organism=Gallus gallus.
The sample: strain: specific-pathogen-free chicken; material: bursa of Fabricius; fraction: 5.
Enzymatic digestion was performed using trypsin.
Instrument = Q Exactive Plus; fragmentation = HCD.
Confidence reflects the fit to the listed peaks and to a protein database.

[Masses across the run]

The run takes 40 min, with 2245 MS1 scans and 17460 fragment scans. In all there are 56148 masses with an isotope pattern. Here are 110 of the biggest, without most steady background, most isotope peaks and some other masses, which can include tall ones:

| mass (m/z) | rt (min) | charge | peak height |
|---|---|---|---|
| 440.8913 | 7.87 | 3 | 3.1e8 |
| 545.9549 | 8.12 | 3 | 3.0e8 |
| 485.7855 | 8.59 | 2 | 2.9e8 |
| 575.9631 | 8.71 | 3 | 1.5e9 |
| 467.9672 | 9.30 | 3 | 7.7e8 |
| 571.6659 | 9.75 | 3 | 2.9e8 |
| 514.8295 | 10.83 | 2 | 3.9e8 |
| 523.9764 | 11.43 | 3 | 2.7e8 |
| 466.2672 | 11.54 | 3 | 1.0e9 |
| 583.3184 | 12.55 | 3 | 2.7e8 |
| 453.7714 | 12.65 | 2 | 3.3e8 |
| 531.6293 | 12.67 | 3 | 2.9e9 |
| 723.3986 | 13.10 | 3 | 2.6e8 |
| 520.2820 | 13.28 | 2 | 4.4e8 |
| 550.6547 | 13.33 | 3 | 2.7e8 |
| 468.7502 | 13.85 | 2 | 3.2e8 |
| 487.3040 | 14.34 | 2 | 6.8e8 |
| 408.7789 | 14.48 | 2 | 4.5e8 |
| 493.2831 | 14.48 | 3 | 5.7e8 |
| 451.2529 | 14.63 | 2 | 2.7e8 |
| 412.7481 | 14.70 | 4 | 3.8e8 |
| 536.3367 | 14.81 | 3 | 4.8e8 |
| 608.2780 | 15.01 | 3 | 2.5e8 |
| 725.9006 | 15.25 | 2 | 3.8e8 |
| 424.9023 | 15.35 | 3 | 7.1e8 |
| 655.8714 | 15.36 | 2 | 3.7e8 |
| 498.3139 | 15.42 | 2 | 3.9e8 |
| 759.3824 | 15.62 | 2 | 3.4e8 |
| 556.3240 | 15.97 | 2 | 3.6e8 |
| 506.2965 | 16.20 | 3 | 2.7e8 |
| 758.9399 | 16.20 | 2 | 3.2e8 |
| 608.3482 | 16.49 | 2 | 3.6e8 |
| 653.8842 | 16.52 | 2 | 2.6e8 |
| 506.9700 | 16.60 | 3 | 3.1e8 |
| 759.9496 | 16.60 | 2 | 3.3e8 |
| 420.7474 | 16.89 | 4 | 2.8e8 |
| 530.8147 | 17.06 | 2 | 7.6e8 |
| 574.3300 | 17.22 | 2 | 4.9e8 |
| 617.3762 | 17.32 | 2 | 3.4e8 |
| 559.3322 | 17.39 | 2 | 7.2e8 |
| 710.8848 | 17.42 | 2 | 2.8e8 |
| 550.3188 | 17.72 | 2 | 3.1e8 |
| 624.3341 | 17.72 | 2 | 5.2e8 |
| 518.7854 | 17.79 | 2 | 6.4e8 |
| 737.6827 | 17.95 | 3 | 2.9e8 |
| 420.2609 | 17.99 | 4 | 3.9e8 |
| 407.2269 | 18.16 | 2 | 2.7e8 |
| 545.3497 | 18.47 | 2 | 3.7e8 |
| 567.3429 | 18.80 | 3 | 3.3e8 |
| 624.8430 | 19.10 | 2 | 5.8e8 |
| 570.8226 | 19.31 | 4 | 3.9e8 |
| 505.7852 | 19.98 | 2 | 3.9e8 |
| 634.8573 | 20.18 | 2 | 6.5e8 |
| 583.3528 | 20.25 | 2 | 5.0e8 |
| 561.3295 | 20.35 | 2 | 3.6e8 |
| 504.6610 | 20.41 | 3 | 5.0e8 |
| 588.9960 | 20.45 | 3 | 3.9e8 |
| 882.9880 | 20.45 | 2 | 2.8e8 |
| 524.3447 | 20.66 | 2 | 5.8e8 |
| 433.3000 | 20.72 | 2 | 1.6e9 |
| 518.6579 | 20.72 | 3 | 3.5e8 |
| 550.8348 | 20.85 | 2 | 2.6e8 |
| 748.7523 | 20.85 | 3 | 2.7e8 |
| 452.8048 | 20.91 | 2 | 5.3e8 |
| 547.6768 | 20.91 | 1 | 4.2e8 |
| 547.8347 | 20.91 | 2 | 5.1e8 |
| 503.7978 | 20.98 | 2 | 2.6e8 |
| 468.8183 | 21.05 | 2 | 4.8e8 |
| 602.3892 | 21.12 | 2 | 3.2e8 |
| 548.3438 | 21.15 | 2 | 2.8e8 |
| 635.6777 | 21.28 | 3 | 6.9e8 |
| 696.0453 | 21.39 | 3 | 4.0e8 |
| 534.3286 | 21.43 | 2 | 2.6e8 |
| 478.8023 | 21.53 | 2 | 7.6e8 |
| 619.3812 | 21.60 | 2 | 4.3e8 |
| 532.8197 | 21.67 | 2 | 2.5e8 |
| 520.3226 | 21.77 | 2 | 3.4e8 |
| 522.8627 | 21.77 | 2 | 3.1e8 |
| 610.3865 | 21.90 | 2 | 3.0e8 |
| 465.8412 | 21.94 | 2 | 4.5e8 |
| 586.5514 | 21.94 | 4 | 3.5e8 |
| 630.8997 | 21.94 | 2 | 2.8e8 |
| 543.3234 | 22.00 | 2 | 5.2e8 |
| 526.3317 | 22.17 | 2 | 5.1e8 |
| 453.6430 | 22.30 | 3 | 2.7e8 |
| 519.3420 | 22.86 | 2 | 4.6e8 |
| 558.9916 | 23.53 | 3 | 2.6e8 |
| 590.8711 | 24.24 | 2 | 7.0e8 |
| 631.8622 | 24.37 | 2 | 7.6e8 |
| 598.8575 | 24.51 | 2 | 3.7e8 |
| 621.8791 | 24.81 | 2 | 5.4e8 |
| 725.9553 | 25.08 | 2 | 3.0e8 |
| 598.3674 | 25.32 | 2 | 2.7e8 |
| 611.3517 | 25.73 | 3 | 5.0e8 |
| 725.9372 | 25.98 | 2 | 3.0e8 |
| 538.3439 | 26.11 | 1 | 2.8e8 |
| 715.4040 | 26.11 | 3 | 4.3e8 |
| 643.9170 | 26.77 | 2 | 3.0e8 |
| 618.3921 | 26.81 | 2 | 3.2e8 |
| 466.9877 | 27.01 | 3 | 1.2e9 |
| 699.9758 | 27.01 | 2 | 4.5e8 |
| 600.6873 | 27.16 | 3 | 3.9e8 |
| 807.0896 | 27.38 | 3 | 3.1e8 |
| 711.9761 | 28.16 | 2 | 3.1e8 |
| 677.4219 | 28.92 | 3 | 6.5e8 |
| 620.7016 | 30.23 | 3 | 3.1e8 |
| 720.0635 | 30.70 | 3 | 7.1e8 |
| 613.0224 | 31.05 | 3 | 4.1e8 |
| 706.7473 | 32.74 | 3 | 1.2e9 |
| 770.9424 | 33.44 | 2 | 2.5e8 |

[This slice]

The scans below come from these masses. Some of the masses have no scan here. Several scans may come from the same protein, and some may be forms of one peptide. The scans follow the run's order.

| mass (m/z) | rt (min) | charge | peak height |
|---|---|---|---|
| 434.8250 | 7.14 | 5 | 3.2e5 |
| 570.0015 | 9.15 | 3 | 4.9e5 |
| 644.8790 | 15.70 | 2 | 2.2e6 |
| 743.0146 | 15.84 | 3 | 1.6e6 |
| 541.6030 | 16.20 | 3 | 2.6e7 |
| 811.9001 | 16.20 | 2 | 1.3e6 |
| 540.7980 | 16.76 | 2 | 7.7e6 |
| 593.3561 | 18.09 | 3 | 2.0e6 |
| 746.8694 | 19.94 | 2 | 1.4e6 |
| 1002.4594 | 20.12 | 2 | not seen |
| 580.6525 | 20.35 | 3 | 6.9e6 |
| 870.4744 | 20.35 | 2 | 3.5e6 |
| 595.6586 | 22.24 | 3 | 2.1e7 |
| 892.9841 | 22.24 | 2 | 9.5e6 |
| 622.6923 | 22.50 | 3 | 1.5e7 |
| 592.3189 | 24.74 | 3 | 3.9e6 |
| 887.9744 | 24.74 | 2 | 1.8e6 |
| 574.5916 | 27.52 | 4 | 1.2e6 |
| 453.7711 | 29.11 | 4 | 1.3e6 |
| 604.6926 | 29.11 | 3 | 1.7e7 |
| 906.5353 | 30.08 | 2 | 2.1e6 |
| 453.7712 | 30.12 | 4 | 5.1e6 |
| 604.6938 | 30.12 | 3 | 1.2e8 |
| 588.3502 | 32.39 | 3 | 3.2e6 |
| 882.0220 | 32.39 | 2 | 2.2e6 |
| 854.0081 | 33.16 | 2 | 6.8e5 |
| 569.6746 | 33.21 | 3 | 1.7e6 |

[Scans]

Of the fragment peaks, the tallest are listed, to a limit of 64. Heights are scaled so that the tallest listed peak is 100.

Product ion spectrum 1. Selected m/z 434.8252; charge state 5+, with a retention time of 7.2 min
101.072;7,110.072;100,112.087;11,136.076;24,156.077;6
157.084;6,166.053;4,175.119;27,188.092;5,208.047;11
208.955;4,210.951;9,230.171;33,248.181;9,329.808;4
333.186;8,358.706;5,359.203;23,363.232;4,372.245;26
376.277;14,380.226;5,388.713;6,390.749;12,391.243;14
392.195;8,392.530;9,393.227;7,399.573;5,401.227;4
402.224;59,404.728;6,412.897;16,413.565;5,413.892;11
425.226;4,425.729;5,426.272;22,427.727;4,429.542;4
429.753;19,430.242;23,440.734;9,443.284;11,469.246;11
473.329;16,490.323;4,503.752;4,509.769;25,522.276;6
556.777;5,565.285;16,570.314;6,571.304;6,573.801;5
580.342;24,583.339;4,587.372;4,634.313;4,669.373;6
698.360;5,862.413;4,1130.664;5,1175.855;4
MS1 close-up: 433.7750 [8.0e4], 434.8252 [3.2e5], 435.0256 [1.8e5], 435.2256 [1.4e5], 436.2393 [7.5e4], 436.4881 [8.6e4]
Fragment matches: {"376.277": "y(1) +K(+229.16)", "490.323": "y(2) +N", "587.372": "y(3) +P", "429.753": "y(5)(2+) +DR", "509.769": "y(6)(2+) +C(+57.02)", "573.801": "y(7)(2+) +Q", "372.245": "b(2) +(+229.16)-AA", "443.284": "b(3) +A", "580.342": "b(4) +H", "359.203": "b(5)(2+) +H", "440.734": "b(6)(2+) +Y", "469.246": "b(7)(2+) +G", "565.285": "y(7)-NH3(2+)", "503.752": "b(8)-H2O(2+)", "101.072": "imm. Q", "110.072": "imm. H", "112.087": "imm. R-NH3", "136.076": "imm. Y", "230.171": "intact tag"}
Candidate: (+229.16)-AAAHHYGSQC(+57.02)DRPNK(+229.16) (99%)
Protein: NADH dehydrogenase [ubiquinone] 1 alpha subcomplex subunit 8 (NDUFA8, A0A8V1ADS5)

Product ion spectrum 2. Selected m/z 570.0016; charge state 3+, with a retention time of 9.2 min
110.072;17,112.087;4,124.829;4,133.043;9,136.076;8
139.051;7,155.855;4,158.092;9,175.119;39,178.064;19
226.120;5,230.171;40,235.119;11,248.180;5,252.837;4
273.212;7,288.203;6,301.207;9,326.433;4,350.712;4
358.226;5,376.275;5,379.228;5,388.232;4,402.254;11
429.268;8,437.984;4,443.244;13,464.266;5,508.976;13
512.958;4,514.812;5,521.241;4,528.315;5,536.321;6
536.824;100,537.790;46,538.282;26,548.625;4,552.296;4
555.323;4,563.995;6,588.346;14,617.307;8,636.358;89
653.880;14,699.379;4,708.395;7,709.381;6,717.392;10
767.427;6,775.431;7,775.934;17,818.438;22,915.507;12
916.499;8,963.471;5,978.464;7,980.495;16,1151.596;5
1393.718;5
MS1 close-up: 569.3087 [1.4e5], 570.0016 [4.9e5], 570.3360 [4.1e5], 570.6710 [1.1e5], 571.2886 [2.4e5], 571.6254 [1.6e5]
Fragment matches: {"175.119": "y(1) +R", "636.358": "y(5)", "301.207": "b(1) +(+229.16)-A", "402.254": "b(2) +T", "536.824": "b(6)(2+)", "653.880": "b(8)(2+) +PH", "158.092": "y(1)-NH3", "528.315": "b(6)-NH3(2+)", "273.212": "a(1)", "563.995": "precursor-H2O(3+)", "235.119": "internal PH", "110.072": "imm. H", "112.087": "imm. R-NH3", "230.171": "intact tag"}
Candidate: (+229.16)-ATPTK(+229.16)DPHVQR (45%)
Protein: Tankyrase 1 binding protein 1 (TNKS1BP1, A0A8V1A0V8), if the peptide is right

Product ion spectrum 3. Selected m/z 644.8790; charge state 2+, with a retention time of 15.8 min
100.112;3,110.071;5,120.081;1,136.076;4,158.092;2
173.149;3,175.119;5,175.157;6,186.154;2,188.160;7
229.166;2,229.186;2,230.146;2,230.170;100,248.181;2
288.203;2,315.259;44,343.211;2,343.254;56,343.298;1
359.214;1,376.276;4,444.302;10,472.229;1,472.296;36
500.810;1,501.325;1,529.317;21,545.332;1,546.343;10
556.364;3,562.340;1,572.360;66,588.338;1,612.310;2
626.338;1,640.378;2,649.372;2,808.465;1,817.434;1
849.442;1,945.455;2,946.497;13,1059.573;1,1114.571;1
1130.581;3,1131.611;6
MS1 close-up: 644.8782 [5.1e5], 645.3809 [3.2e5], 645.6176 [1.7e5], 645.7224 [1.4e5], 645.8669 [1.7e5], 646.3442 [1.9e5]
Fragment matches: {"376.276": "y(1) +K(+229.16)", "562.340": "y(3) +GE", "649.372": "y(4) +S", "849.442": "y(6) +AE", "946.497": "y(7) +P", "343.254": "b(1) +(+229.16)-L", "640.378": "b(4) +PAE", "315.259": "a(1)", "230.170": "intact tag"}
Candidate: (+229.16)-LPAESGEK(+229.16) (65%)
Protein: Oxysterol-binding protein (OSBP2, A0A8V0WZV1), if the peptide is right

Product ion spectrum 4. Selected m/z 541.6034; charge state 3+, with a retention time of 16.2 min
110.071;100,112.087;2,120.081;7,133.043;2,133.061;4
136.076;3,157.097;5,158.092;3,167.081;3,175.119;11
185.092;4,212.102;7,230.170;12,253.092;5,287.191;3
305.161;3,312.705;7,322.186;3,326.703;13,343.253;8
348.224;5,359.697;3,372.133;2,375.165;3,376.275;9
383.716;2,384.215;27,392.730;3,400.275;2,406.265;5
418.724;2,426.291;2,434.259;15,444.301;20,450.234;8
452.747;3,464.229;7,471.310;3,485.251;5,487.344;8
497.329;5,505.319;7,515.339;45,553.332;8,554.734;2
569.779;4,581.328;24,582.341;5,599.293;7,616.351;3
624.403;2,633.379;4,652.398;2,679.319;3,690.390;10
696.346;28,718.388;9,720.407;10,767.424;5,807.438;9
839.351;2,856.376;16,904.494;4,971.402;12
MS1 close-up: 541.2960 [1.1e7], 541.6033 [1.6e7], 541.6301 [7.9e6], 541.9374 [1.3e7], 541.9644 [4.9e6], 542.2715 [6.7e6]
Fragment matches: {"175.119": "y(1) +R", "322.186": "y(2) +F", "485.251": "y(3) +Y", "599.293": "y(4) +N", "696.346": "y(5) +P", "856.376": "y(6) +C(+57.02)", "971.402": "y(7) +D", "554.734": "y(8)(2+) +H", "343.253": "b(1) +(+229.16)-L", "444.301": "b(2) +T", "515.339": "b(3) +A", "652.398": "b(4) +H", "326.703": "b(4)(2+)", "767.424": "b(5) +D", "384.215": "b(5)(2+)", "464.229": "b(6)(2+) +C(+57.02)", "569.779": "b(8)(2+) +PN", "158.092": "y(1)-NH3", "305.161": "y(2)-NH3", "679.319": "y(5)-NH3", "839.351": "y(6)-NH3", "426.291": "b(2)-H2O", "497.329": "b(3)-H2O", "487.344": "a(3)", "624.403": "a(4)", "212.102": "internal PN", "253.092": "internal HD", "372.133": "internal C(+57.02)PN", "375.165": "internal PNY", "110.071": "imm. H", "112.087": "imm. R-NH3", "120.081": "imm. F", "133.043": "imm. C(cam)", "136.076": "imm. Y", "230.170": "intact tag"}
Candidate: (+229.16)-LTAHDC(+57.02)PNYFR (99%)
Protein: Aldo-keto reductase family 7 member A2 (AKR7A2, A0A8V0ZF25)

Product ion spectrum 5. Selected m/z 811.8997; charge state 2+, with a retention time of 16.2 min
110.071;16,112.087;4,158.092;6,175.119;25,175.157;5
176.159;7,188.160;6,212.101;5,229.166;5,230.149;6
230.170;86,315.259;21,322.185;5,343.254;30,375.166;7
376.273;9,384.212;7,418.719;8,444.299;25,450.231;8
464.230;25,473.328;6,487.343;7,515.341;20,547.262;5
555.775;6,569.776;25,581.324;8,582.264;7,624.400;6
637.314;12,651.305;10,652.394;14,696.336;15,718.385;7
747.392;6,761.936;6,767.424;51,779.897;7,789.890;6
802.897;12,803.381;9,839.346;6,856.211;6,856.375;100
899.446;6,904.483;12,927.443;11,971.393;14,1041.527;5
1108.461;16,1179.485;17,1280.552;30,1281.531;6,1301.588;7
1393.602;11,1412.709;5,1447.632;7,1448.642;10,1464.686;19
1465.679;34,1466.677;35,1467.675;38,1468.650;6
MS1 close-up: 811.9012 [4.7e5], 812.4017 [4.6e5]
Same neutral mass as scan 4, in a different charge state and at about the same time. The peaks in common include that scan's b(5)(2+), b(6)(2+), b(8)(2+), y(1), y(2), y(5), y(6) and y(7).
Fragment matches: {"175.119": "y(1) +R", "322.185": "y(2) +F", "696.336": "y(5) +PNY", "856.375": "y(6) +C(+57.02)", "971.393": "y(7) +D", "1108.461": "y(8) +H", "1179.485": "y(9) +A", "1280.552": "y(10) +T", "343.254": "b(1) +(+229.16)-L", "444.299": "b(2) +T", "515.341": "b(3) +A", "652.394": "b(4) +H", "767.424": "b(5) +D", "384.212": "b(5)(2+)", "927.443": "b(6) +C(+57.02)", "464.230": "b(6)(2+)", "569.776": "b(8)(2+) +PN", "1301.588": "b(9) +Y", "651.305": "b(9)(2+)", "158.092": "y(1)-NH3", "582.264": "y(4)-NH3", "839.346": "y(6)-NH3", "315.259": "a(1)", "487.343": "a(3)", "624.400": "a(4)", "802.897": "precursor-H2O(2+)", "803.381": "precursor-NH3(2+)", "212.101": "internal PN", "375.166": "internal PNY", "110.071": "imm. H", "112.087": "imm. R-NH3", "230.170": "intact tag"}
Candidate: (+229.16)-LTAHDC(+57.02)PNYFR (99%)
Protein: Aldo-keto reductase family 7 member A2 (AKR7A2, A0A8V0ZF25)

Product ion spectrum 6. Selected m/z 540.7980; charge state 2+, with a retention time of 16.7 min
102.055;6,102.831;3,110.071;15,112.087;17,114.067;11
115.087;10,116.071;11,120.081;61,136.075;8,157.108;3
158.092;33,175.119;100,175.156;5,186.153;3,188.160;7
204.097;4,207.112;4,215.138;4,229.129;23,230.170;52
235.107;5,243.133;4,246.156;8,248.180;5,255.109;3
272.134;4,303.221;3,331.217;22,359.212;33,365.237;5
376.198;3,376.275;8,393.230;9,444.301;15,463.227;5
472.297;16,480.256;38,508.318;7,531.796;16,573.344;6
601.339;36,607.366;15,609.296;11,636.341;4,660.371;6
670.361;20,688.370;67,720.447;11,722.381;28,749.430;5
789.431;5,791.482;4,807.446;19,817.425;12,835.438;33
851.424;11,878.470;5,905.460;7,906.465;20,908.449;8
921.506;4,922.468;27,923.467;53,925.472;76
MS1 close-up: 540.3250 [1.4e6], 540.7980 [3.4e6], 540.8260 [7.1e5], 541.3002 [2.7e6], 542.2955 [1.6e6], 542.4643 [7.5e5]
Fragment matches: {"175.119": "y(1) +R", "246.156": "y(2) +A", "480.256": "y(4) +SF", "609.296": "y(5) +E", "722.381": "y(6) +I", "359.212": "b(1) +(+229.16)-E", "472.297": "b(2) +I", "601.339": "b(3) +E", "688.370": "b(4) +S", "835.438": "b(5) +F", "157.108": "y(1)-H2O", "158.092": "y(1)-NH3", "229.129": "y(2)-NH3", "376.198": "y(3)-NH3", "463.227": "y(4)-NH3", "670.361": "b(4)-H2O", "817.425": "b(5)-H2O", "331.217": "a(1)", "444.301": "a(2)", "573.344": "a(3)", "660.371": "a(4)", "807.446": "a(5)", "531.796": "precursor-H2O(2+)", "207.112": "internal SF-CO", "215.138": "internal IE-CO", "235.107": "internal SF", "243.133": "internal IE", "102.055": "imm. E", "112.087": "imm. R-NH3", "120.081": "imm. F", "230.170": "intact tag"}
Candidate: (+229.16)-EIESFAR (99%)
Protein: Glutathione peroxidase (GPX7, A0A8V1A541)

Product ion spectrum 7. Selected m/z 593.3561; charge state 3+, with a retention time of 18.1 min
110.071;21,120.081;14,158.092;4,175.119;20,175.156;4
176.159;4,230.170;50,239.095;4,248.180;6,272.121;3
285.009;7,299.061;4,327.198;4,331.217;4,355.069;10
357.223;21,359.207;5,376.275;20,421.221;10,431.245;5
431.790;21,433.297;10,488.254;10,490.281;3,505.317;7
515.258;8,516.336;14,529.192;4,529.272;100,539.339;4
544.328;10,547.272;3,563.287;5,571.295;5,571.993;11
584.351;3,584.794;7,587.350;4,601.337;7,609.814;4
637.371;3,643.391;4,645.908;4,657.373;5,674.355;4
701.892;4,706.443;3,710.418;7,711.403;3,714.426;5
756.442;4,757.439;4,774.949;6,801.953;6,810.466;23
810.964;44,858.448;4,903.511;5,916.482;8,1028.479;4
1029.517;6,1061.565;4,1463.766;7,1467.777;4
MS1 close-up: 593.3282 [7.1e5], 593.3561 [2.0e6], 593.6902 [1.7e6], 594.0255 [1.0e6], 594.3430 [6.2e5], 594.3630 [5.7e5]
Fragment matches: {"376.275": "y(1) +K(+229.16)", "505.317": "y(2) +E", "431.790": "y(3)(2+) +K(+229.16)", "645.908": "y(7)(2+)", "710.418": "y(8)(2+) +E", "359.207": "b(1) +(+229.16)-E", "488.254": "b(2) +E", "601.337": "b(3) +L", "714.426": "b(4) +L", "916.482": "b(6) +SD", "637.371": "b(7)(2+) +K(+229.16)", "701.892": "b(8)(2+) +E", "331.217": "a(1)", "587.350": "precursor-H2O(3+)", "230.170": "intact tag"}
Candidate: (+229.16)-EELLSDK(+229.16)EK(+229.16) (90%)
Protein: Family with sequence similarity 171 member A1 (FAM171A1, A0A8V0X7C9)

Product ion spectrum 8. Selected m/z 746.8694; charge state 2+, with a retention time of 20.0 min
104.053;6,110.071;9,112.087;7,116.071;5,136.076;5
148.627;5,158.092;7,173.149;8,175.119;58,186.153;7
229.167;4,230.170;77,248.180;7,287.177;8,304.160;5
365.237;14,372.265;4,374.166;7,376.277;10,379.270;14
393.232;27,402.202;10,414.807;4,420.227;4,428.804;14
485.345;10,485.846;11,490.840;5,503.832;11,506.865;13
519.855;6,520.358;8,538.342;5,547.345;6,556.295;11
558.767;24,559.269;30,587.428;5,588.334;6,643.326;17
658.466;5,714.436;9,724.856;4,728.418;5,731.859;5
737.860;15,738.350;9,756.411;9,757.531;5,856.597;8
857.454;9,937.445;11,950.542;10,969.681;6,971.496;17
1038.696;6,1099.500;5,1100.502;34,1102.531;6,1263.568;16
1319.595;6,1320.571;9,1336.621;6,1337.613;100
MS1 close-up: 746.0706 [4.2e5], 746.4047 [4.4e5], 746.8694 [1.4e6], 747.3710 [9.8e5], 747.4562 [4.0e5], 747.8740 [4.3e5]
Fragment matches: {"175.119": "y(1) +R", "304.160": "y(2) +E", "937.445": "y(8)", "1100.502": "y(9) +Y", "393.232": "b(1) +(+229.16)-Y", "556.295": "b(2) +Y", "643.326": "b(3) +S", "756.411": "b(4) +L", "857.454": "b(5) +T", "971.496": "b(6) +N", "1102.531": "b(7) +M", "158.092": "y(1)-NH3", "374.166": "y(3)-NH3", "365.237": "a(1)", "728.418": "a(4)", "737.860": "precursor-H2O(2+)", "738.350": "precursor-NH3(2+)", "104.053": "imm. M", "112.087": "imm. R-NH3", "136.076": "imm. Y", "230.170": "intact tag"}
Candidate: (+229.16)-YYSLTNMSER (99%)
Protein: Creatine kinase S-type, mitochondrial (CKMT2, P11009)

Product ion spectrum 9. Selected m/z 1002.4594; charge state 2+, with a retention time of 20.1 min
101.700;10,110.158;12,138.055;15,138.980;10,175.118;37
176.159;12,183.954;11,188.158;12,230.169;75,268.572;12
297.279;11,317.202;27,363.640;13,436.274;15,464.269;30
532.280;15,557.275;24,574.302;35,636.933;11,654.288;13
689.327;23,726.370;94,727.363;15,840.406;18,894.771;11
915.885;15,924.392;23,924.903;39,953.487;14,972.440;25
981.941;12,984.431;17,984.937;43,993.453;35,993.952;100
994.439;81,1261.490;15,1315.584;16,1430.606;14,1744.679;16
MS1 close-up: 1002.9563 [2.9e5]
Fragment matches: {"175.118": "y(1) +R", "574.302": "y(4) +NRE", "689.327": "y(5) +D", "317.202": "b(1) +(+229.16)-S", "464.269": "b(2) +F", "726.370": "b(4) +FD", "840.406": "b(5) +N", "953.487": "b(6) +I", "1315.584": "b(9) +SC(+57.02)D", "1430.606": "b(10) +D", "557.275": "y(4)-NH3", "436.274": "a(2)", "993.453": "precursor-H2O(2+)", "993.952": "precursor-NH3(2+)", "230.169": "intact tag"}
Candidate: (+229.16)-SFFDNISC(+57.02)DDNRER (99%)
Protein: LSM14A, mRNA processing body assembly factor (LSM14A, A0A8V0Y0U5)

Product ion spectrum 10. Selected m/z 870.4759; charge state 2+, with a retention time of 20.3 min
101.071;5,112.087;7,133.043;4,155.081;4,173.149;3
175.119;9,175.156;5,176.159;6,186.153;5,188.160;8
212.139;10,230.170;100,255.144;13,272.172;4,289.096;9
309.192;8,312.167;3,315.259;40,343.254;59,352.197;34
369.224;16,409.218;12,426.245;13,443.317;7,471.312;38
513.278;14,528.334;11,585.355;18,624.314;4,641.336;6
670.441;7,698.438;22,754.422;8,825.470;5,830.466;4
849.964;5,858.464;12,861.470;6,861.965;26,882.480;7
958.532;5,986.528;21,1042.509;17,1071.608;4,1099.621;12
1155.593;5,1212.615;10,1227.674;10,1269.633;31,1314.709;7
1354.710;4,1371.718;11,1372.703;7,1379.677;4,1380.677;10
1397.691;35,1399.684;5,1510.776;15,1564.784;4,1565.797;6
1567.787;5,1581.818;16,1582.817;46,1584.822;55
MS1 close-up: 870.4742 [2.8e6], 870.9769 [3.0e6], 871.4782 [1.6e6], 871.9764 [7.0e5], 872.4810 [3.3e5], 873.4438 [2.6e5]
Fragment matches: {"175.119": "y(1) +R", "272.172": "y(2) +P", "369.224": "y(3) +P", "426.245": "y(4) +G", "513.278": "y(5) +S", "641.336": "y(6) +Q", "754.422": "y(7) +L", "882.480": "y(8) +Q", "1042.509": "y(9) +C(+57.02)", "1155.593": "y(10) +I", "1212.615": "y(11) +G", "1269.633": "y(12) +G", "1397.691": "y(13) +Q", "343.254": "b(1) +(+229.16)-L", "471.312": "b(2) +Q", "528.334": "b(3) +G", "585.355": "b(4) +G", "698.438": "b(5) +I", "858.464": "b(6) +C(+57.02)", "986.528": "b(7) +Q", "1099.621": "b(8) +L", "1227.674": "b(9) +Q", "1314.709": "b(10) +S", "1371.718": "b(11) +G", "255.144": "y(2)-NH3", "352.197": "y(3)-NH3", "409.218": "y(4)-NH3", "624.314": "y(6)-NH3", "1379.677": "y(13)-H2O", "1380.677": "y(13)-NH3", "1354.710": "b(11)-NH3", "315.259": "a(1)", "443.317": "a(2)", "670.441": "a(5)", "958.532": "a(7)", "861.470": "precursor-H2O(2+)", "861.965": "precursor-NH3(2+)", "155.081": "internal GP", "289.096": "internal C(+57.02)Q", "101.071": "imm. Q", "112.087": "imm. R-NH3", "133.043": "imm. C(cam)", "230.170": "intact tag"}
Candidate: (+229.16)-LQGGIC(+57.02)QLQSGPPR (99%)
Protein: C-type mannose receptor 2 (MRC2, A0A8V0ZTV9)

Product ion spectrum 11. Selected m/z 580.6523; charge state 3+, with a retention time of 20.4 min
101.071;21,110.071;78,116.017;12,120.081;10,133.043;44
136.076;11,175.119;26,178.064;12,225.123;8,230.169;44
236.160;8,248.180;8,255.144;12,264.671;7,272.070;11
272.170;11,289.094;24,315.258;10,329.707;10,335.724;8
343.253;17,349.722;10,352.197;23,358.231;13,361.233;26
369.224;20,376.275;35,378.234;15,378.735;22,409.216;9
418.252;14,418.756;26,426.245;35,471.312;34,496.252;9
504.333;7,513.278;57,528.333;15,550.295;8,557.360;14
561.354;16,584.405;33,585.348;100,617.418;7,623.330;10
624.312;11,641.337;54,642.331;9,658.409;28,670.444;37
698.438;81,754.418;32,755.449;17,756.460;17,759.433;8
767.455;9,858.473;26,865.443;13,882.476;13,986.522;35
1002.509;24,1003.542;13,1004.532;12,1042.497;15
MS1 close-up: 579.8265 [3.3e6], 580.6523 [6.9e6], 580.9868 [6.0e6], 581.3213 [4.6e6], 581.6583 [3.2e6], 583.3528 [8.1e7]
The same neutral mass as scan 10, in a different charge state and at about the same time. Recurring here: scan 10's y(2), y(3), y(4), y(5), y(6), y(7), y(8) and y(9).
Fragment matches: {"175.119": "y(1) +R", "272.170": "y(2) +P", "369.224": "y(3) +P", "426.245": "y(4) +G", "513.278": "y(5) +S", "641.337": "y(6) +Q", "754.418": "y(7) +L", "882.476": "y(8) +Q", "1042.497": "y(9) +C(+57.02)", "343.253": "b(1) +(+229.16)-L", "471.312": "b(2) +Q", "528.333": "b(3) +G", "585.348": "b(4) +G", "698.438": "b(5) +I", "858.473": "b(6) +C(+57.02)", "986.522": "b(7) +Q", "255.144": "y(2)-NH3", "352.197": "y(3)-NH3", "409.216": "y(4)-NH3", "496.252": "y(5)-NH3", "623.330": "y(6)-H2O", "624.312": "y(6)-NH3", "865.443": "y(8)-NH3", "315.258": "a(1)", "557.360": "a(4)", "670.444": "a(5)", "289.094": "internal C(+57.02)Q", "101.071": "imm. Q", "133.043": "imm. C(cam)", "230.169": "intact tag"}
Candidate: (+229.16)-LQGGIC(+57.02)QLQSGPPR (99%)
Protein: C-type mannose receptor 2 (MRC2, A0A8V0ZTV9)

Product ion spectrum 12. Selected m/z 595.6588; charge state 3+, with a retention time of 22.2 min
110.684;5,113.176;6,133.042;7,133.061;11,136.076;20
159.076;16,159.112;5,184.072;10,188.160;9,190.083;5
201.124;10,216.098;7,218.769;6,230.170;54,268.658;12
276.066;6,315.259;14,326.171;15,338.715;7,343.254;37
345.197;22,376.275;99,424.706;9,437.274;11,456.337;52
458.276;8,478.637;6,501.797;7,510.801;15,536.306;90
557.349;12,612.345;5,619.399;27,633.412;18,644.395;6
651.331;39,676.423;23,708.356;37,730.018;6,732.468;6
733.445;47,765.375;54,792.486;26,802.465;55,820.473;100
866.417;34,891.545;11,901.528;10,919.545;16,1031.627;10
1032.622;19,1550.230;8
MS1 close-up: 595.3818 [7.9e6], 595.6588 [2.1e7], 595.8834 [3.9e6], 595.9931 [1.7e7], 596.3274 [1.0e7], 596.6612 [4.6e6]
Fragment matches: {"376.275": "y(1) +K(+229.16)", "536.306": "y(2) +C(+57.02)", "268.658": "y(2)(2+)", "651.331": "y(3) +N(+0.98)", "326.171": "y(3)(2+)", "708.356": "y(4) +G", "765.375": "y(5) +G", "866.417": "y(6) +T", "343.254": "b(1) +(+229.16)-I", "456.337": "b(2) +I", "619.399": "b(3) +Y", "676.423": "b(4) +G", "733.445": "b(5) +G", "820.473": "b(6) +S", "919.545": "b(7) +V", "424.706": "y(6)-H2O(2+)", "802.465": "b(6)-H2O", "901.528": "b(7)-H2O", "315.259": "a(1)", "891.545": "a(7)", "159.076": "internal TG", "201.124": "internal VT", "216.098": "internal TGG", "276.066": "internal N(+0.98)C(+57.02)", "133.042": "imm. C(cam)", "136.076": "imm. Y", "230.170": "intact tag"}
Candidate: (+229.16)-IIYGGSVTGGN(+0.98)C(+57.02)K(+229.16) (99%)
Protein: Triosephosphate isomerase (TPI1, P00940)

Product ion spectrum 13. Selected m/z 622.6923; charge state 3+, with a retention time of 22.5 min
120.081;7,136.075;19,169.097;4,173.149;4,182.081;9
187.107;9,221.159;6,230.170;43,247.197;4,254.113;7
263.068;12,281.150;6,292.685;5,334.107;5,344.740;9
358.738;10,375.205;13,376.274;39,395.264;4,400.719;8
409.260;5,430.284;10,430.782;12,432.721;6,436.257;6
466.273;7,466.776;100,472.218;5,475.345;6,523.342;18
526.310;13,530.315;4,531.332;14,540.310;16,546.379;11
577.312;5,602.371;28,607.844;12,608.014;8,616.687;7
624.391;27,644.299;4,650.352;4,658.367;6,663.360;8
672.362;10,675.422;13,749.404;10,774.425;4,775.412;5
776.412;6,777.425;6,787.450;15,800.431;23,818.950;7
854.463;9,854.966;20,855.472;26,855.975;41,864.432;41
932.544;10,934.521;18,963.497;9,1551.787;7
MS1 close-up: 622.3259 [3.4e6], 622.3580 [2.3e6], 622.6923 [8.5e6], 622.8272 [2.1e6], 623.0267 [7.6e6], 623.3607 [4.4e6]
Fragment matches: {"376.274": "y(1) +K(+229.16)", "523.342": "y(2) +F", "624.391": "y(3) +T", "787.450": "y(4) +Y", "934.521": "y(5) +F", "358.738": "b(2)(2+) +(+229.16)-K(+229.16)E", "409.260": "b(3)(2+) +T", "932.544": "b(4) +D", "466.776": "b(4)(2+)", "540.310": "b(5)(2+) +F", "672.362": "b(7)(2+) +YT", "663.360": "b(7)-H2O(2+)", "616.687": "precursor-H2O(3+)", "120.081": "imm. F", "136.075": "imm. Y", "230.170": "intact tag"}
Candidate: (+229.16)-K(+229.16)ETDFYTFK(+229.16) (99%)
Protein: Glutathione peroxidase (GPX7, A0A8V1A541)

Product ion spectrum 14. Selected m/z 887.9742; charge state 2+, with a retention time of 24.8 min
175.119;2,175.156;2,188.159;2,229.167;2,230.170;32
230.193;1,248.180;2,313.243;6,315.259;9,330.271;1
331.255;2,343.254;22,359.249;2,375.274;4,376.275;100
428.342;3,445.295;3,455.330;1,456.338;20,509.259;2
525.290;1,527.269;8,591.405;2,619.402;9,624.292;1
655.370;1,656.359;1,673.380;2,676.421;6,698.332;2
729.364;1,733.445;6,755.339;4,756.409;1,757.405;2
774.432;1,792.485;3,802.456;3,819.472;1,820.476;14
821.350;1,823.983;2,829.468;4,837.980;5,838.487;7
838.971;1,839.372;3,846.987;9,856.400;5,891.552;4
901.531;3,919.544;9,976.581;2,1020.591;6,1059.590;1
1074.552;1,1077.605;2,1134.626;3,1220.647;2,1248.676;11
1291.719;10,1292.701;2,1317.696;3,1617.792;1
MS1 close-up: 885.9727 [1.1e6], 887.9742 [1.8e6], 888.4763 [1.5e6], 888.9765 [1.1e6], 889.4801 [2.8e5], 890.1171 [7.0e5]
Against scan 12, the neutral mass is about 10.02 Da lighter. Shared peaks include that scan's b(1), b(2), b(3), b(4), b(5), b(6), b(7) and y(1). Shifted by that mass: scan 12's y(4) to 698.332, y(6) to 856.400.
Fragment matches: {"376.275": "y(1) +K(+229.16)", "527.269": "y(2) +C(+47.98)", "698.332": "y(4) +GN", "856.400": "y(6) +TG", "343.254": "b(1) +(+229.16)-I", "456.338": "b(2) +I", "619.402": "b(3) +Y", "676.421": "b(4) +G", "733.445": "b(5) +G", "820.476": "b(6) +S", "919.544": "b(7) +V", "1020.591": "b(8) +T", "1077.605": "b(9) +G", "1134.626": "b(10) +G", "1248.676": "b(11) +N", "359.249": "y(1)-NH3", "509.259": "y(2)-H2O", "839.372": "y(6)-NH3", "901.531": "b(7)-H2O", "315.259": "a(1)", "428.342": "a(2)", "591.405": "a(3)", "792.485": "a(6)", "891.552": "a(7)", "230.170": "intact tag"}
Candidate: (+229.16)-IIYGGSVTGGNC(+47.98)K(+229.16) (90%)
Protein: Triosephosphate isomerase (TPI1, P00940)

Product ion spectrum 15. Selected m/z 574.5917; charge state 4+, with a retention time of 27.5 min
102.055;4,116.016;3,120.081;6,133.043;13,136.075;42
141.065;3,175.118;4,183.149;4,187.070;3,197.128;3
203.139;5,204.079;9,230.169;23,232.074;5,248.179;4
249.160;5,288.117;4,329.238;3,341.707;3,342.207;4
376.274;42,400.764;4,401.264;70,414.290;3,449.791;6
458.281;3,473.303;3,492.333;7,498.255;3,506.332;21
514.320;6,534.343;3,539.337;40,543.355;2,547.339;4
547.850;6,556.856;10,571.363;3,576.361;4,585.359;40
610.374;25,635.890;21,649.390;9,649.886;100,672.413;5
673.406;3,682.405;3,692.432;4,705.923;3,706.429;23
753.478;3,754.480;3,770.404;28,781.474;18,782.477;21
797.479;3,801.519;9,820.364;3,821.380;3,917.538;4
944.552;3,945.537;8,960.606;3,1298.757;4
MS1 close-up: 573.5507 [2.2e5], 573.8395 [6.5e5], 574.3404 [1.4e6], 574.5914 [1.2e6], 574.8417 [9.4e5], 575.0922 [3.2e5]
Fragment matches: {"376.274": "y(1) +K(+229.16)", "539.337": "y(2) +Y", "610.374": "y(3) +A", "770.404": "y(4) +C(+57.02)", "801.519": "b(3) +(+229.16)-K(+229.16)VD", "401.264": "b(3)(2+)", "449.791": "b(4)(2+) +P", "506.332": "b(5)(2+) +I", "556.856": "b(6)(2+) +T", "1298.757": "b(8) +GE", "649.886": "b(8)(2+)", "706.429": "b(9)(2+) +L", "547.850": "b(6)-H2O(2+)", "576.361": "b(7)-H2O(2+)", "187.070": "internal GE", "204.079": "internal C(+57.02)A-CO", "232.074": "internal C(+57.02)A", "288.117": "internal TGE", "498.255": "internal PITGE", "102.055": "imm. E", "133.043": "imm. C(cam)", "136.075": "imm. Y", "230.169": "intact tag"}
Candidate: (+229.16)-K(+229.16)VDPITGELIC(+57.02)AYK(+229.16) with an M+1 precursor (99%)
Protein: Oxysterol-binding protein (OSBP2, A0A8V0WZV1)

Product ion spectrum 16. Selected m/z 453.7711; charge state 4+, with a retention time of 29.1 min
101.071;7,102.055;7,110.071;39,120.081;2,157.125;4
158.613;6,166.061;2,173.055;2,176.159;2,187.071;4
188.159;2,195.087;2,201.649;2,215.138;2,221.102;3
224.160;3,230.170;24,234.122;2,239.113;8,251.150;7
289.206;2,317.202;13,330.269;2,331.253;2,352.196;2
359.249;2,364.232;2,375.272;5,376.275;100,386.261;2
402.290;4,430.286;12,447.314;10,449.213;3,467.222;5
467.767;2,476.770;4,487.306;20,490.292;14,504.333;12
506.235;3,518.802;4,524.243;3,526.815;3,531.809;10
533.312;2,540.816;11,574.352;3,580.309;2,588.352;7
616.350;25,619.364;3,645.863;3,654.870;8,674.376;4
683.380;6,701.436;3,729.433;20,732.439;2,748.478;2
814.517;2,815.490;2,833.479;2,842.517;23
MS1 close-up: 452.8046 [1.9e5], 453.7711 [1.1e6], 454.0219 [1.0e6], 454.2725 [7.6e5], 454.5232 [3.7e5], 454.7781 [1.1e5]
Fragment matches: {"376.275": "y(1) +K(+229.16)", "447.314": "y(2) +A", "224.160": "y(2)(2+)", "504.333": "y(3) +G", "619.364": "y(4) +N(+0.98)", "732.439": "y(5) +L", "317.202": "b(1) +(+229.16)-S", "430.286": "b(2) +L", "487.306": "b(3) +G", "616.350": "b(4) +E", "729.433": "b(5) +L", "842.517": "b(6) +I", "490.292": "b(7)(2+) +H", "540.816": "b(8)(2+) +T", "654.870": "b(10)(2+) +LN(+0.98)", "683.380": "b(11)(2+) +G", "359.249": "y(1)-NH3", "476.770": "y(7)-H2O(2+)", "533.312": "y(8)-H2O(2+)", "531.809": "b(8)-H2O(2+)", "588.352": "b(9)-H2O(2+)", "645.863": "b(10)-H2O(2+)", "674.376": "b(11)-H2O(2+)", "289.206": "a(1)", "402.290": "a(2)", "701.436": "a(5)", "814.517": "a(6)", "173.055": "internal N(+0.98)G", "187.071": "internal GE", "215.138": "internal TL", "221.102": "internal HT-H2O", "239.113": "internal HT", "251.150": "internal IH", "352.196": "internal IHT", "364.232": "internal LIH", "467.222": "internal HTLN(+0.98)", "102.055": "imm. E", "110.071": "imm. H", "230.170": "intact tag"}
Candidate: (+229.16)-SLGELIHTLN(+0.98)GAK(+229.16) (99%)
Protein: Triosephosphate isomerase (TPI1, P00940)

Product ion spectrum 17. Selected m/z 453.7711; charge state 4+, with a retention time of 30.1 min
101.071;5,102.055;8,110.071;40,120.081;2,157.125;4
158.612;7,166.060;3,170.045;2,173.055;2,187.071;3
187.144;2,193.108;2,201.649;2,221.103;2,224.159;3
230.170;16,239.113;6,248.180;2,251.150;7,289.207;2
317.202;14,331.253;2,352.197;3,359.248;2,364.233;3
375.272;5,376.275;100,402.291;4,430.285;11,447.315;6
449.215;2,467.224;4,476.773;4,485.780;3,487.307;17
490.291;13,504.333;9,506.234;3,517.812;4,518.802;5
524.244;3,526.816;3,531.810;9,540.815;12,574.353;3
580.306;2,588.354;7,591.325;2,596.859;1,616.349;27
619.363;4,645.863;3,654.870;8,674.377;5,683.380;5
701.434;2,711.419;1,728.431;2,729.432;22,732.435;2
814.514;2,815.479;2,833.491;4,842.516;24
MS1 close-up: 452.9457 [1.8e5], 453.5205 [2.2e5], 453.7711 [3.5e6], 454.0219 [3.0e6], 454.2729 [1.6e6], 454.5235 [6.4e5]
The same precursor as scan 16. The peaks in common include scan 16's b(8)(2+), b(10)(2+), b(11)(2+), y(1), y(2), y(2)(2+), y(3) and y(4).
Fragment matches: {"376.275": "y(1) +K(+229.16)", "447.315": "y(2) +A", "224.159": "y(2)(2+)", "504.333": "y(3) +G", "619.363": "y(4) +N(+0.98)", "833.491": "y(6) +TL", "485.780": "y(7)(2+) +H", "317.202": "b(1) +(+229.16)-S", "430.285": "b(2) +L", "487.307": "b(3) +G", "616.349": "b(4) +E", "729.432": "b(5) +L", "842.516": "b(6) +I", "490.291": "b(7)(2+) +H", "540.815": "b(8)(2+) +T", "654.870": "b(10)(2+) +LN(+0.98)", "683.380": "b(11)(2+) +G", "359.248": "y(1)-NH3", "815.479": "y(6)-H2O", "476.773": "y(7)-H2O(2+)", "711.419": "b(5)-H2O", "531.810": "b(8)-H2O(2+)", "588.354": "b(9)-H2O(2+)", "645.863": "b(10)-H2O(2+)", "674.377": "b(11)-H2O(2+)", "289.207": "a(1)", "402.291": "a(2)", "701.434": "a(5)", "173.055": "internal N(+0.98)G", "187.071": "internal GE", "221.103": "internal HT-H2O", "239.113": "internal HT", "251.150": "internal IH", "352.197": "internal IHT", "364.233": "internal LIH", "467.224": "internal HTLN(+0.98)", "102.055": "imm. E", "110.071": "imm. H", "230.170": "intact tag"}
Candidate: (+229.16)-SLGELIHTLN(+0.98)GAK(+229.16) (99%)
Protein: Triosephosphate isomerase (TPI1, P00940)

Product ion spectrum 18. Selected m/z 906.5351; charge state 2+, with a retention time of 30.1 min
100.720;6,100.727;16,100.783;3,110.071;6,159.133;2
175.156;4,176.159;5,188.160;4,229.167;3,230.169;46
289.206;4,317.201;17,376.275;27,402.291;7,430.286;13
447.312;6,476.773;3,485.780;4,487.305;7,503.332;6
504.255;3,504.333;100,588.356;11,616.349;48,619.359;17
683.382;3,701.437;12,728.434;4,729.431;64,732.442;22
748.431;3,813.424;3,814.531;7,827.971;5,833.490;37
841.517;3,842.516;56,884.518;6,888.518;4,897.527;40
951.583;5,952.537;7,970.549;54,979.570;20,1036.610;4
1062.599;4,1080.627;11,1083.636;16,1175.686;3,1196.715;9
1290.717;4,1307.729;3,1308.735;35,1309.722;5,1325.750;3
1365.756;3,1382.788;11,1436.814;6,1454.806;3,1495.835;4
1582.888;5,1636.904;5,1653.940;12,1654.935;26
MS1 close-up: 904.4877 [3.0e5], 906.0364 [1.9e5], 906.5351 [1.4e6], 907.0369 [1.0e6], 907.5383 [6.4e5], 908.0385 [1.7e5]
The same neutral mass as scan 16, at another charge. Shared peaks include that scan's b(5), b(6), b(11)(2+), y(1), y(2), y(3), y(4) and y(5).
Fragment matches: {"376.275": "y(1) +K(+229.16)", "447.312": "y(2) +A", "504.333": "y(3) +G", "619.359": "y(4) +N(+0.98)", "732.442": "y(5) +L", "833.490": "y(6) +T", "970.549": "y(7) +H", "485.780": "y(7)(2+)", "1083.636": "y(8) +I", "1196.715": "y(9) +L", "1325.750": "y(10) +E", "1382.788": "y(11) +G", "748.431": "y(12)(2+) +L", "317.201": "b(1) +(+229.16)-S", "430.286": "b(2) +L", "487.305": "b(3) +G", "616.349": "b(4) +E", "729.431": "b(5) +L", "842.516": "b(6) +I", "979.570": "b(7) +H", "1080.627": "b(8) +T", "1308.735": "b(10) +LN(+0.98)", "1365.756": "b(11) +G", "683.382": "b(11)(2+)", "952.537": "y(7)-H2O", "476.773": "y(7)-H2O(2+)", "1175.686": "b(9)-H2O", "588.356": "b(9)-H2O(2+)", "1290.717": "b(10)-H2O", "289.206": "a(1)", "402.291": "a(2)", "701.437": "a(5)", "951.583": "a(7)", "897.527": "precursor-H2O(2+)", "110.071": "imm. H", "230.169": "intact tag"}
Candidate: (+229.16)-SLGELIHTLN(+0.98)GAK(+229.16) (99%)
Protein: Triosephosphate isomerase (TPI1, P00940)

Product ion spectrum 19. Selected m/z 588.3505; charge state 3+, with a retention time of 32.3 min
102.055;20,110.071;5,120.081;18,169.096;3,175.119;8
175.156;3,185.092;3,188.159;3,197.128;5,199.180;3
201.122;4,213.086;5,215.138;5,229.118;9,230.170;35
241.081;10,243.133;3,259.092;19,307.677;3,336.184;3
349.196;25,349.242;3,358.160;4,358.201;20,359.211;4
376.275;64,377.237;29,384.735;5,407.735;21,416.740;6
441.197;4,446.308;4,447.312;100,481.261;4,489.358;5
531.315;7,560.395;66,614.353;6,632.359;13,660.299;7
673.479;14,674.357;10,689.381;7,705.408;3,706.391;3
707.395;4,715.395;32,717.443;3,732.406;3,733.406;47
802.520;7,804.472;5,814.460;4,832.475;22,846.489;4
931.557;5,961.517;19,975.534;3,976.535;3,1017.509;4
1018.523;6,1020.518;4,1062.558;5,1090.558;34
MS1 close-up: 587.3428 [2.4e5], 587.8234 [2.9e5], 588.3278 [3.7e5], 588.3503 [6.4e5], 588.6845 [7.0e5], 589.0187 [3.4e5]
Fragment matches: {"376.275": "y(1) +K(+229.16)", "447.312": "y(2) +A", "560.395": "y(3) +L", "673.479": "y(4) +I", "802.520": "y(5) +E", "931.557": "y(6) +E", "377.237": "b(1) +(+229.16)-F", "531.315": "b(3) +PG", "632.359": "b(4) +T", "733.406": "b(5) +T", "832.475": "b(6) +V", "961.517": "b(7) +E", "1090.558": "b(8) +E", "614.353": "b(4)-H2O", "715.395": "b(5)-H2O", "814.460": "b(6)-H2O", "349.242": "a(1)", "705.408": "a(5)", "1062.558": "a(8)", "201.122": "internal TV", "215.138": "internal EI-CO", "229.118": "internal VE", "241.081": "internal EE-H2O", "243.133": "internal EI", "259.092": "internal EE", "358.160": "internal VEE", "102.055": "imm. E", "120.081": "imm. F", "230.170": "intact tag"}
Candidate: (+229.16)-FPGTTVEEILAK(+229.16) (99%)
Protein: Tankyrase 1 binding protein 1 (TNKS1BP1, A0A8V1A0V8)

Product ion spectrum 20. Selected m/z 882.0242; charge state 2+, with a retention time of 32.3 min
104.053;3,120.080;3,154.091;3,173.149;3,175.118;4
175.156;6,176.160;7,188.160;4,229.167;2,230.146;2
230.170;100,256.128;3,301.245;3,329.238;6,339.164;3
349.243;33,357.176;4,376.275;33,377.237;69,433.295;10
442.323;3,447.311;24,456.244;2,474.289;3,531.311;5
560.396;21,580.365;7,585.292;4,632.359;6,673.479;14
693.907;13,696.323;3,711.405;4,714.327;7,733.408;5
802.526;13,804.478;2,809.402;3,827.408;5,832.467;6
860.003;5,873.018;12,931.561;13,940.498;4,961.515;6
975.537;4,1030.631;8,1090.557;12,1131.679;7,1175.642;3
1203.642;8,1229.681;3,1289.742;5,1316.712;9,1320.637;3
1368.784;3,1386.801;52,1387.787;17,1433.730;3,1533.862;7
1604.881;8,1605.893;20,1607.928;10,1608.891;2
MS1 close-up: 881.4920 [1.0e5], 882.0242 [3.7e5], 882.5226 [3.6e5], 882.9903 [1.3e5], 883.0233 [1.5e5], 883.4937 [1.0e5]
The same neutral mass as scan 19, in a different charge state and at about the same time. The peaks in common include that scan's b(7), b(8), y(1), y(2), y(3), y(4), y(5) and y(6).
Fragment matches: {"376.275": "y(1) +K(+229.16)", "447.311": "y(2) +A", "560.396": "y(3) +L", "673.479": "y(4) +I", "802.526": "y(5) +E", "931.561": "y(6) +E", "1030.631": "y(7) +V", "1131.679": "y(8) +T", "1289.742": "y(10) +GT", "1386.801": "y(11) +P", "693.907": "y(11)(2+)", "377.237": "b(1) +(+229.16)-F", "474.289": "b(2) +P", "531.311": "b(3) +G", "632.359": "b(4) +T", "733.408": "b(5) +T", "832.467": "b(6) +V", "961.515": "b(7) +E", "1090.557": "b(8) +E", "1203.642": "b(9) +I", "1368.784": "y(11)-H2O", "349.243": "a(1)", "804.478": "a(6)", "1175.642": "a(9)", "873.018": "precursor-H2O(2+)", "256.128": "internal PGT", "357.176": "internal PGTT", "456.244": "internal PGTTV", "120.080": "imm. F", "230.170": "intact tag"}
Candidate: (+229.16)-FPGTTVEEILAK(+229.16) (99%)
Protein: Tankyrase 1 binding protein 1 (TNKS1BP1, A0A8V1A0V8)

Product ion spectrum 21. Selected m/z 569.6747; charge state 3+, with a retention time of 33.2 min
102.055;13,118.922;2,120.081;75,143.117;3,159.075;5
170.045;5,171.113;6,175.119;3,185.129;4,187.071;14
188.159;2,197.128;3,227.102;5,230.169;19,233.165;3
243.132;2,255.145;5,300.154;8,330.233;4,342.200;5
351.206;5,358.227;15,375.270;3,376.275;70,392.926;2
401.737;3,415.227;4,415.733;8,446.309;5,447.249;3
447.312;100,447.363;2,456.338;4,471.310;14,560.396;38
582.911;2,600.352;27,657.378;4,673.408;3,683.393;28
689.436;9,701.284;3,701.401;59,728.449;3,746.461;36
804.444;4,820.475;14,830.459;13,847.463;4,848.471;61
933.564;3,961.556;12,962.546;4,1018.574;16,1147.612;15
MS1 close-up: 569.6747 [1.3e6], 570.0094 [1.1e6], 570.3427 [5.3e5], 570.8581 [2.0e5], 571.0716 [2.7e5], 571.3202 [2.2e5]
Fragment matches: {"376.275": "y(1) +K(+229.16)", "447.312": "y(2) +A", "560.396": "y(3) +L", "689.436": "y(4) +E", "746.461": "y(5) +G", "358.227": "b(1) +(+229.16)-Q", "471.310": "b(2) +L", "600.352": "b(3) +E", "701.401": "b(4) +T", "848.471": "b(5) +F", "961.556": "b(6) +L", "1018.574": "b(7) +G", "1147.612": "b(8) +E", "728.449": "y(5)-H2O", "683.393": "b(4)-H2O", "830.459": "b(5)-H2O", "330.233": "a(1)", "673.408": "a(4)", "820.475": "a(5)", "933.564": "a(6)", "143.117": "internal LG-CO", "159.075": "internal GE-CO", "171.113": "internal LG", "185.129": "internal LA", "187.071": "internal GE", "243.132": "internal LE", "300.154": "internal LGE", "102.055": "imm. E", "120.081": "imm. F", "230.169": "intact tag"}
Candidate: (+229.16)-QLETFLGELAK(+229.16) (99%)
Protein: Sushi domain-containing protein (LOC423629, A0A8V0Y2Y6)

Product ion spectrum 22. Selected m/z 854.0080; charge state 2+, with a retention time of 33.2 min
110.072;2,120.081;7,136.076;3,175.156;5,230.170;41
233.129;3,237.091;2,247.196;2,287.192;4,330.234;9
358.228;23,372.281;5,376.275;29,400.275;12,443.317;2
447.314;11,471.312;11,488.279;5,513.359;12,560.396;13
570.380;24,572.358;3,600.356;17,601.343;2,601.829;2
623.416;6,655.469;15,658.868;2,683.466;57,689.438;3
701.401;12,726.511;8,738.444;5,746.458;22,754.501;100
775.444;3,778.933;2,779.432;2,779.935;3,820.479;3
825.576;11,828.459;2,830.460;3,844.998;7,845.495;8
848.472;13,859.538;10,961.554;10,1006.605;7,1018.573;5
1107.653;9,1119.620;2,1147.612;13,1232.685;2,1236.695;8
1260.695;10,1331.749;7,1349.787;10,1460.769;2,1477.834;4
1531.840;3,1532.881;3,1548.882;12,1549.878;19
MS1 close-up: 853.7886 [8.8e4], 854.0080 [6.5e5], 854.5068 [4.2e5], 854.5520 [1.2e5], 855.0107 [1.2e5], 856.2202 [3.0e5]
Same neutral mass as scan 21, at another charge and at about the same time. The peaks in common include that scan's b(6), b(7), b(8), y(1), y(2), y(3), y(4) and y(5).
Fragment matches: {"376.275": "y(1) +K(+229.16)", "447.314": "y(2) +A", "560.396": "y(3) +L", "689.438": "y(4) +E", "746.458": "y(5) +G", "859.538": "y(6) +L", "1006.605": "y(7) +F", "1107.653": "y(8) +T", "1236.695": "y(9) +E", "1349.787": "y(10) +L", "358.228": "b(1) +(+229.16)-Q", "471.312": "b(2) +L", "600.356": "b(3) +E", "701.401": "b(4) +T", "848.472": "b(5) +F", "961.554": "b(6) +L", "1018.573": "b(7) +G", "1147.612": "b(8) +E", "1260.695": "b(9) +L", "1331.749": "b(10) +A", "830.460": "b(5)-H2O", "330.234": "a(1)", "443.317": "a(2)", "572.358": "a(3)", "820.479": "a(5)", "1119.620": "a(8)", "844.998": "precursor-H2O(2+)", "845.495": "precursor-NH3(2+)", "120.081": "imm. F", "230.170": "intact tag"}
Candidate: (+229.16)-QLETFLGELAK(+229.16) (99%)
Protein: Sushi domain-containing protein (LOC423629, A0A8V0Y2Y6)

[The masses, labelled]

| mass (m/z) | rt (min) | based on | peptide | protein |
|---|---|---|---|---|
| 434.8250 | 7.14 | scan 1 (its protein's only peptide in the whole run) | (+229.16)-AAAHHYGSQC(+57.02)DRPNK(+229.16) | NDUFA8 (rests on one peptide) |
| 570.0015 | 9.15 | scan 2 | (+229.16)-ATPTK(+229.16)DPHVQR (only a guess) | TNKS1BP1, if the peptide is right |
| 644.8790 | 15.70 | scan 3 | (+229.16)-LPAESGEK(+229.16) (uncertain) | OSBP2, if the peptide is right |
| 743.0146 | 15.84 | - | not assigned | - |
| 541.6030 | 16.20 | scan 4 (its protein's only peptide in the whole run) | (+229.16)-LTAHDC(+57.02)PNYFR | AKR7A2 (rests on one peptide) |
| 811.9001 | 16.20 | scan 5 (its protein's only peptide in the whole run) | (+229.16)-LTAHDC(+57.02)PNYFR | AKR7A2 (rests on one peptide) |
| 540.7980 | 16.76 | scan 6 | (+229.16)-EIESFAR | GPX7 |
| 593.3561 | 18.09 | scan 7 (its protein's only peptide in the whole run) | (+229.16)-EELLSDK(+229.16)EK(+229.16) | FAM171A1 (rests on one peptide) |
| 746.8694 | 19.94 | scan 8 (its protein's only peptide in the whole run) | (+229.16)-YYSLTNMSER | CKMT2 (rests on one peptide) |
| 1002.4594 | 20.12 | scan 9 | (+229.16)-SFFDNISC(+57.02)DDNRER | LSM14A |
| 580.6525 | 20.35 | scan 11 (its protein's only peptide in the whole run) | (+229.16)-LQGGIC(+57.02)QLQSGPPR | MRC2 (rests on one peptide) |
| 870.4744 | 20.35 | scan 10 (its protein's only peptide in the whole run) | (+229.16)-LQGGIC(+57.02)QLQSGPPR | MRC2 (rests on one peptide) |
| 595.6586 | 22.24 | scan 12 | (+229.16)-IIYGGSVTGGN(+0.98)C(+57.02)K(+229.16) | TPI1 |
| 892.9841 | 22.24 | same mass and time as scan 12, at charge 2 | (+229.16)-IIYGGSVTGGN(+0.98)C(+57.02)K(+229.16) | TPI1 |
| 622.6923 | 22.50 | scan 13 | (+229.16)-K(+229.16)ETDFYTFK(+229.16) | GPX7 |
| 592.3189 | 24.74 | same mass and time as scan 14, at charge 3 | (+229.16)-IIYGGSVTGGNC(+47.98)K(+229.16) | TPI1 |
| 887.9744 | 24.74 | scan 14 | (+229.16)-IIYGGSVTGGNC(+47.98)K(+229.16) | TPI1 |
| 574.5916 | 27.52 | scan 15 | (+229.16)-K(+229.16)VDPITGELIC(+57.02)AYK(+229.16) with an M+1 precursor | OSBP2 |
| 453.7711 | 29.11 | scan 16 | (+229.16)-SLGELIHTLN(+0.98)GAK(+229.16) | TPI1 |
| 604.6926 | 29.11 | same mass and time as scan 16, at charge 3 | (+229.16)-SLGELIHTLN(+0.98)GAK(+229.16) | TPI1 |
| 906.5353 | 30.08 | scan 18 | (+229.16)-SLGELIHTLN(+0.98)GAK(+229.16) | TPI1 |
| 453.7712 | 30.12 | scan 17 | (+229.16)-SLGELIHTLN(+0.98)GAK(+229.16) | TPI1 |
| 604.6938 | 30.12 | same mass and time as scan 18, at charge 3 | (+229.16)-SLGELIHTLN(+0.98)GAK(+229.16) | TPI1 |
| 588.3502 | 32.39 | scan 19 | (+229.16)-FPGTTVEEILAK(+229.16) | TNKS1BP1 |
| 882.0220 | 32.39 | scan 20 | (+229.16)-FPGTTVEEILAK(+229.16) | TNKS1BP1 |
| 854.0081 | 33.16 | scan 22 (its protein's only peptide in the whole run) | (+229.16)-QLETFLGELAK(+229.16) | Sushi domain-containing protein (A0A8V0Y2Y6) (rests on one peptide) |
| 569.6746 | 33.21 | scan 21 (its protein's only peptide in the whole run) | (+229.16)-QLETFLGELAK(+229.16) | Sushi domain-containing protein (A0A8V0Y2Y6) (rests on one peptide) |

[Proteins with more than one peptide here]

- Scans 6 and 13: 2 peptides of Glutathione peroxidase (GPX7, A0A8V1A541). These scans cover residues 95-103 and 173-179 of its 261 residues.
- Scans 12, 14, 16, 17 and 18: 2 peptides of Triosephosphate isomerase (TPI1, P00940). These scans cover residues 20-32 and 206-218 of its 248 residues.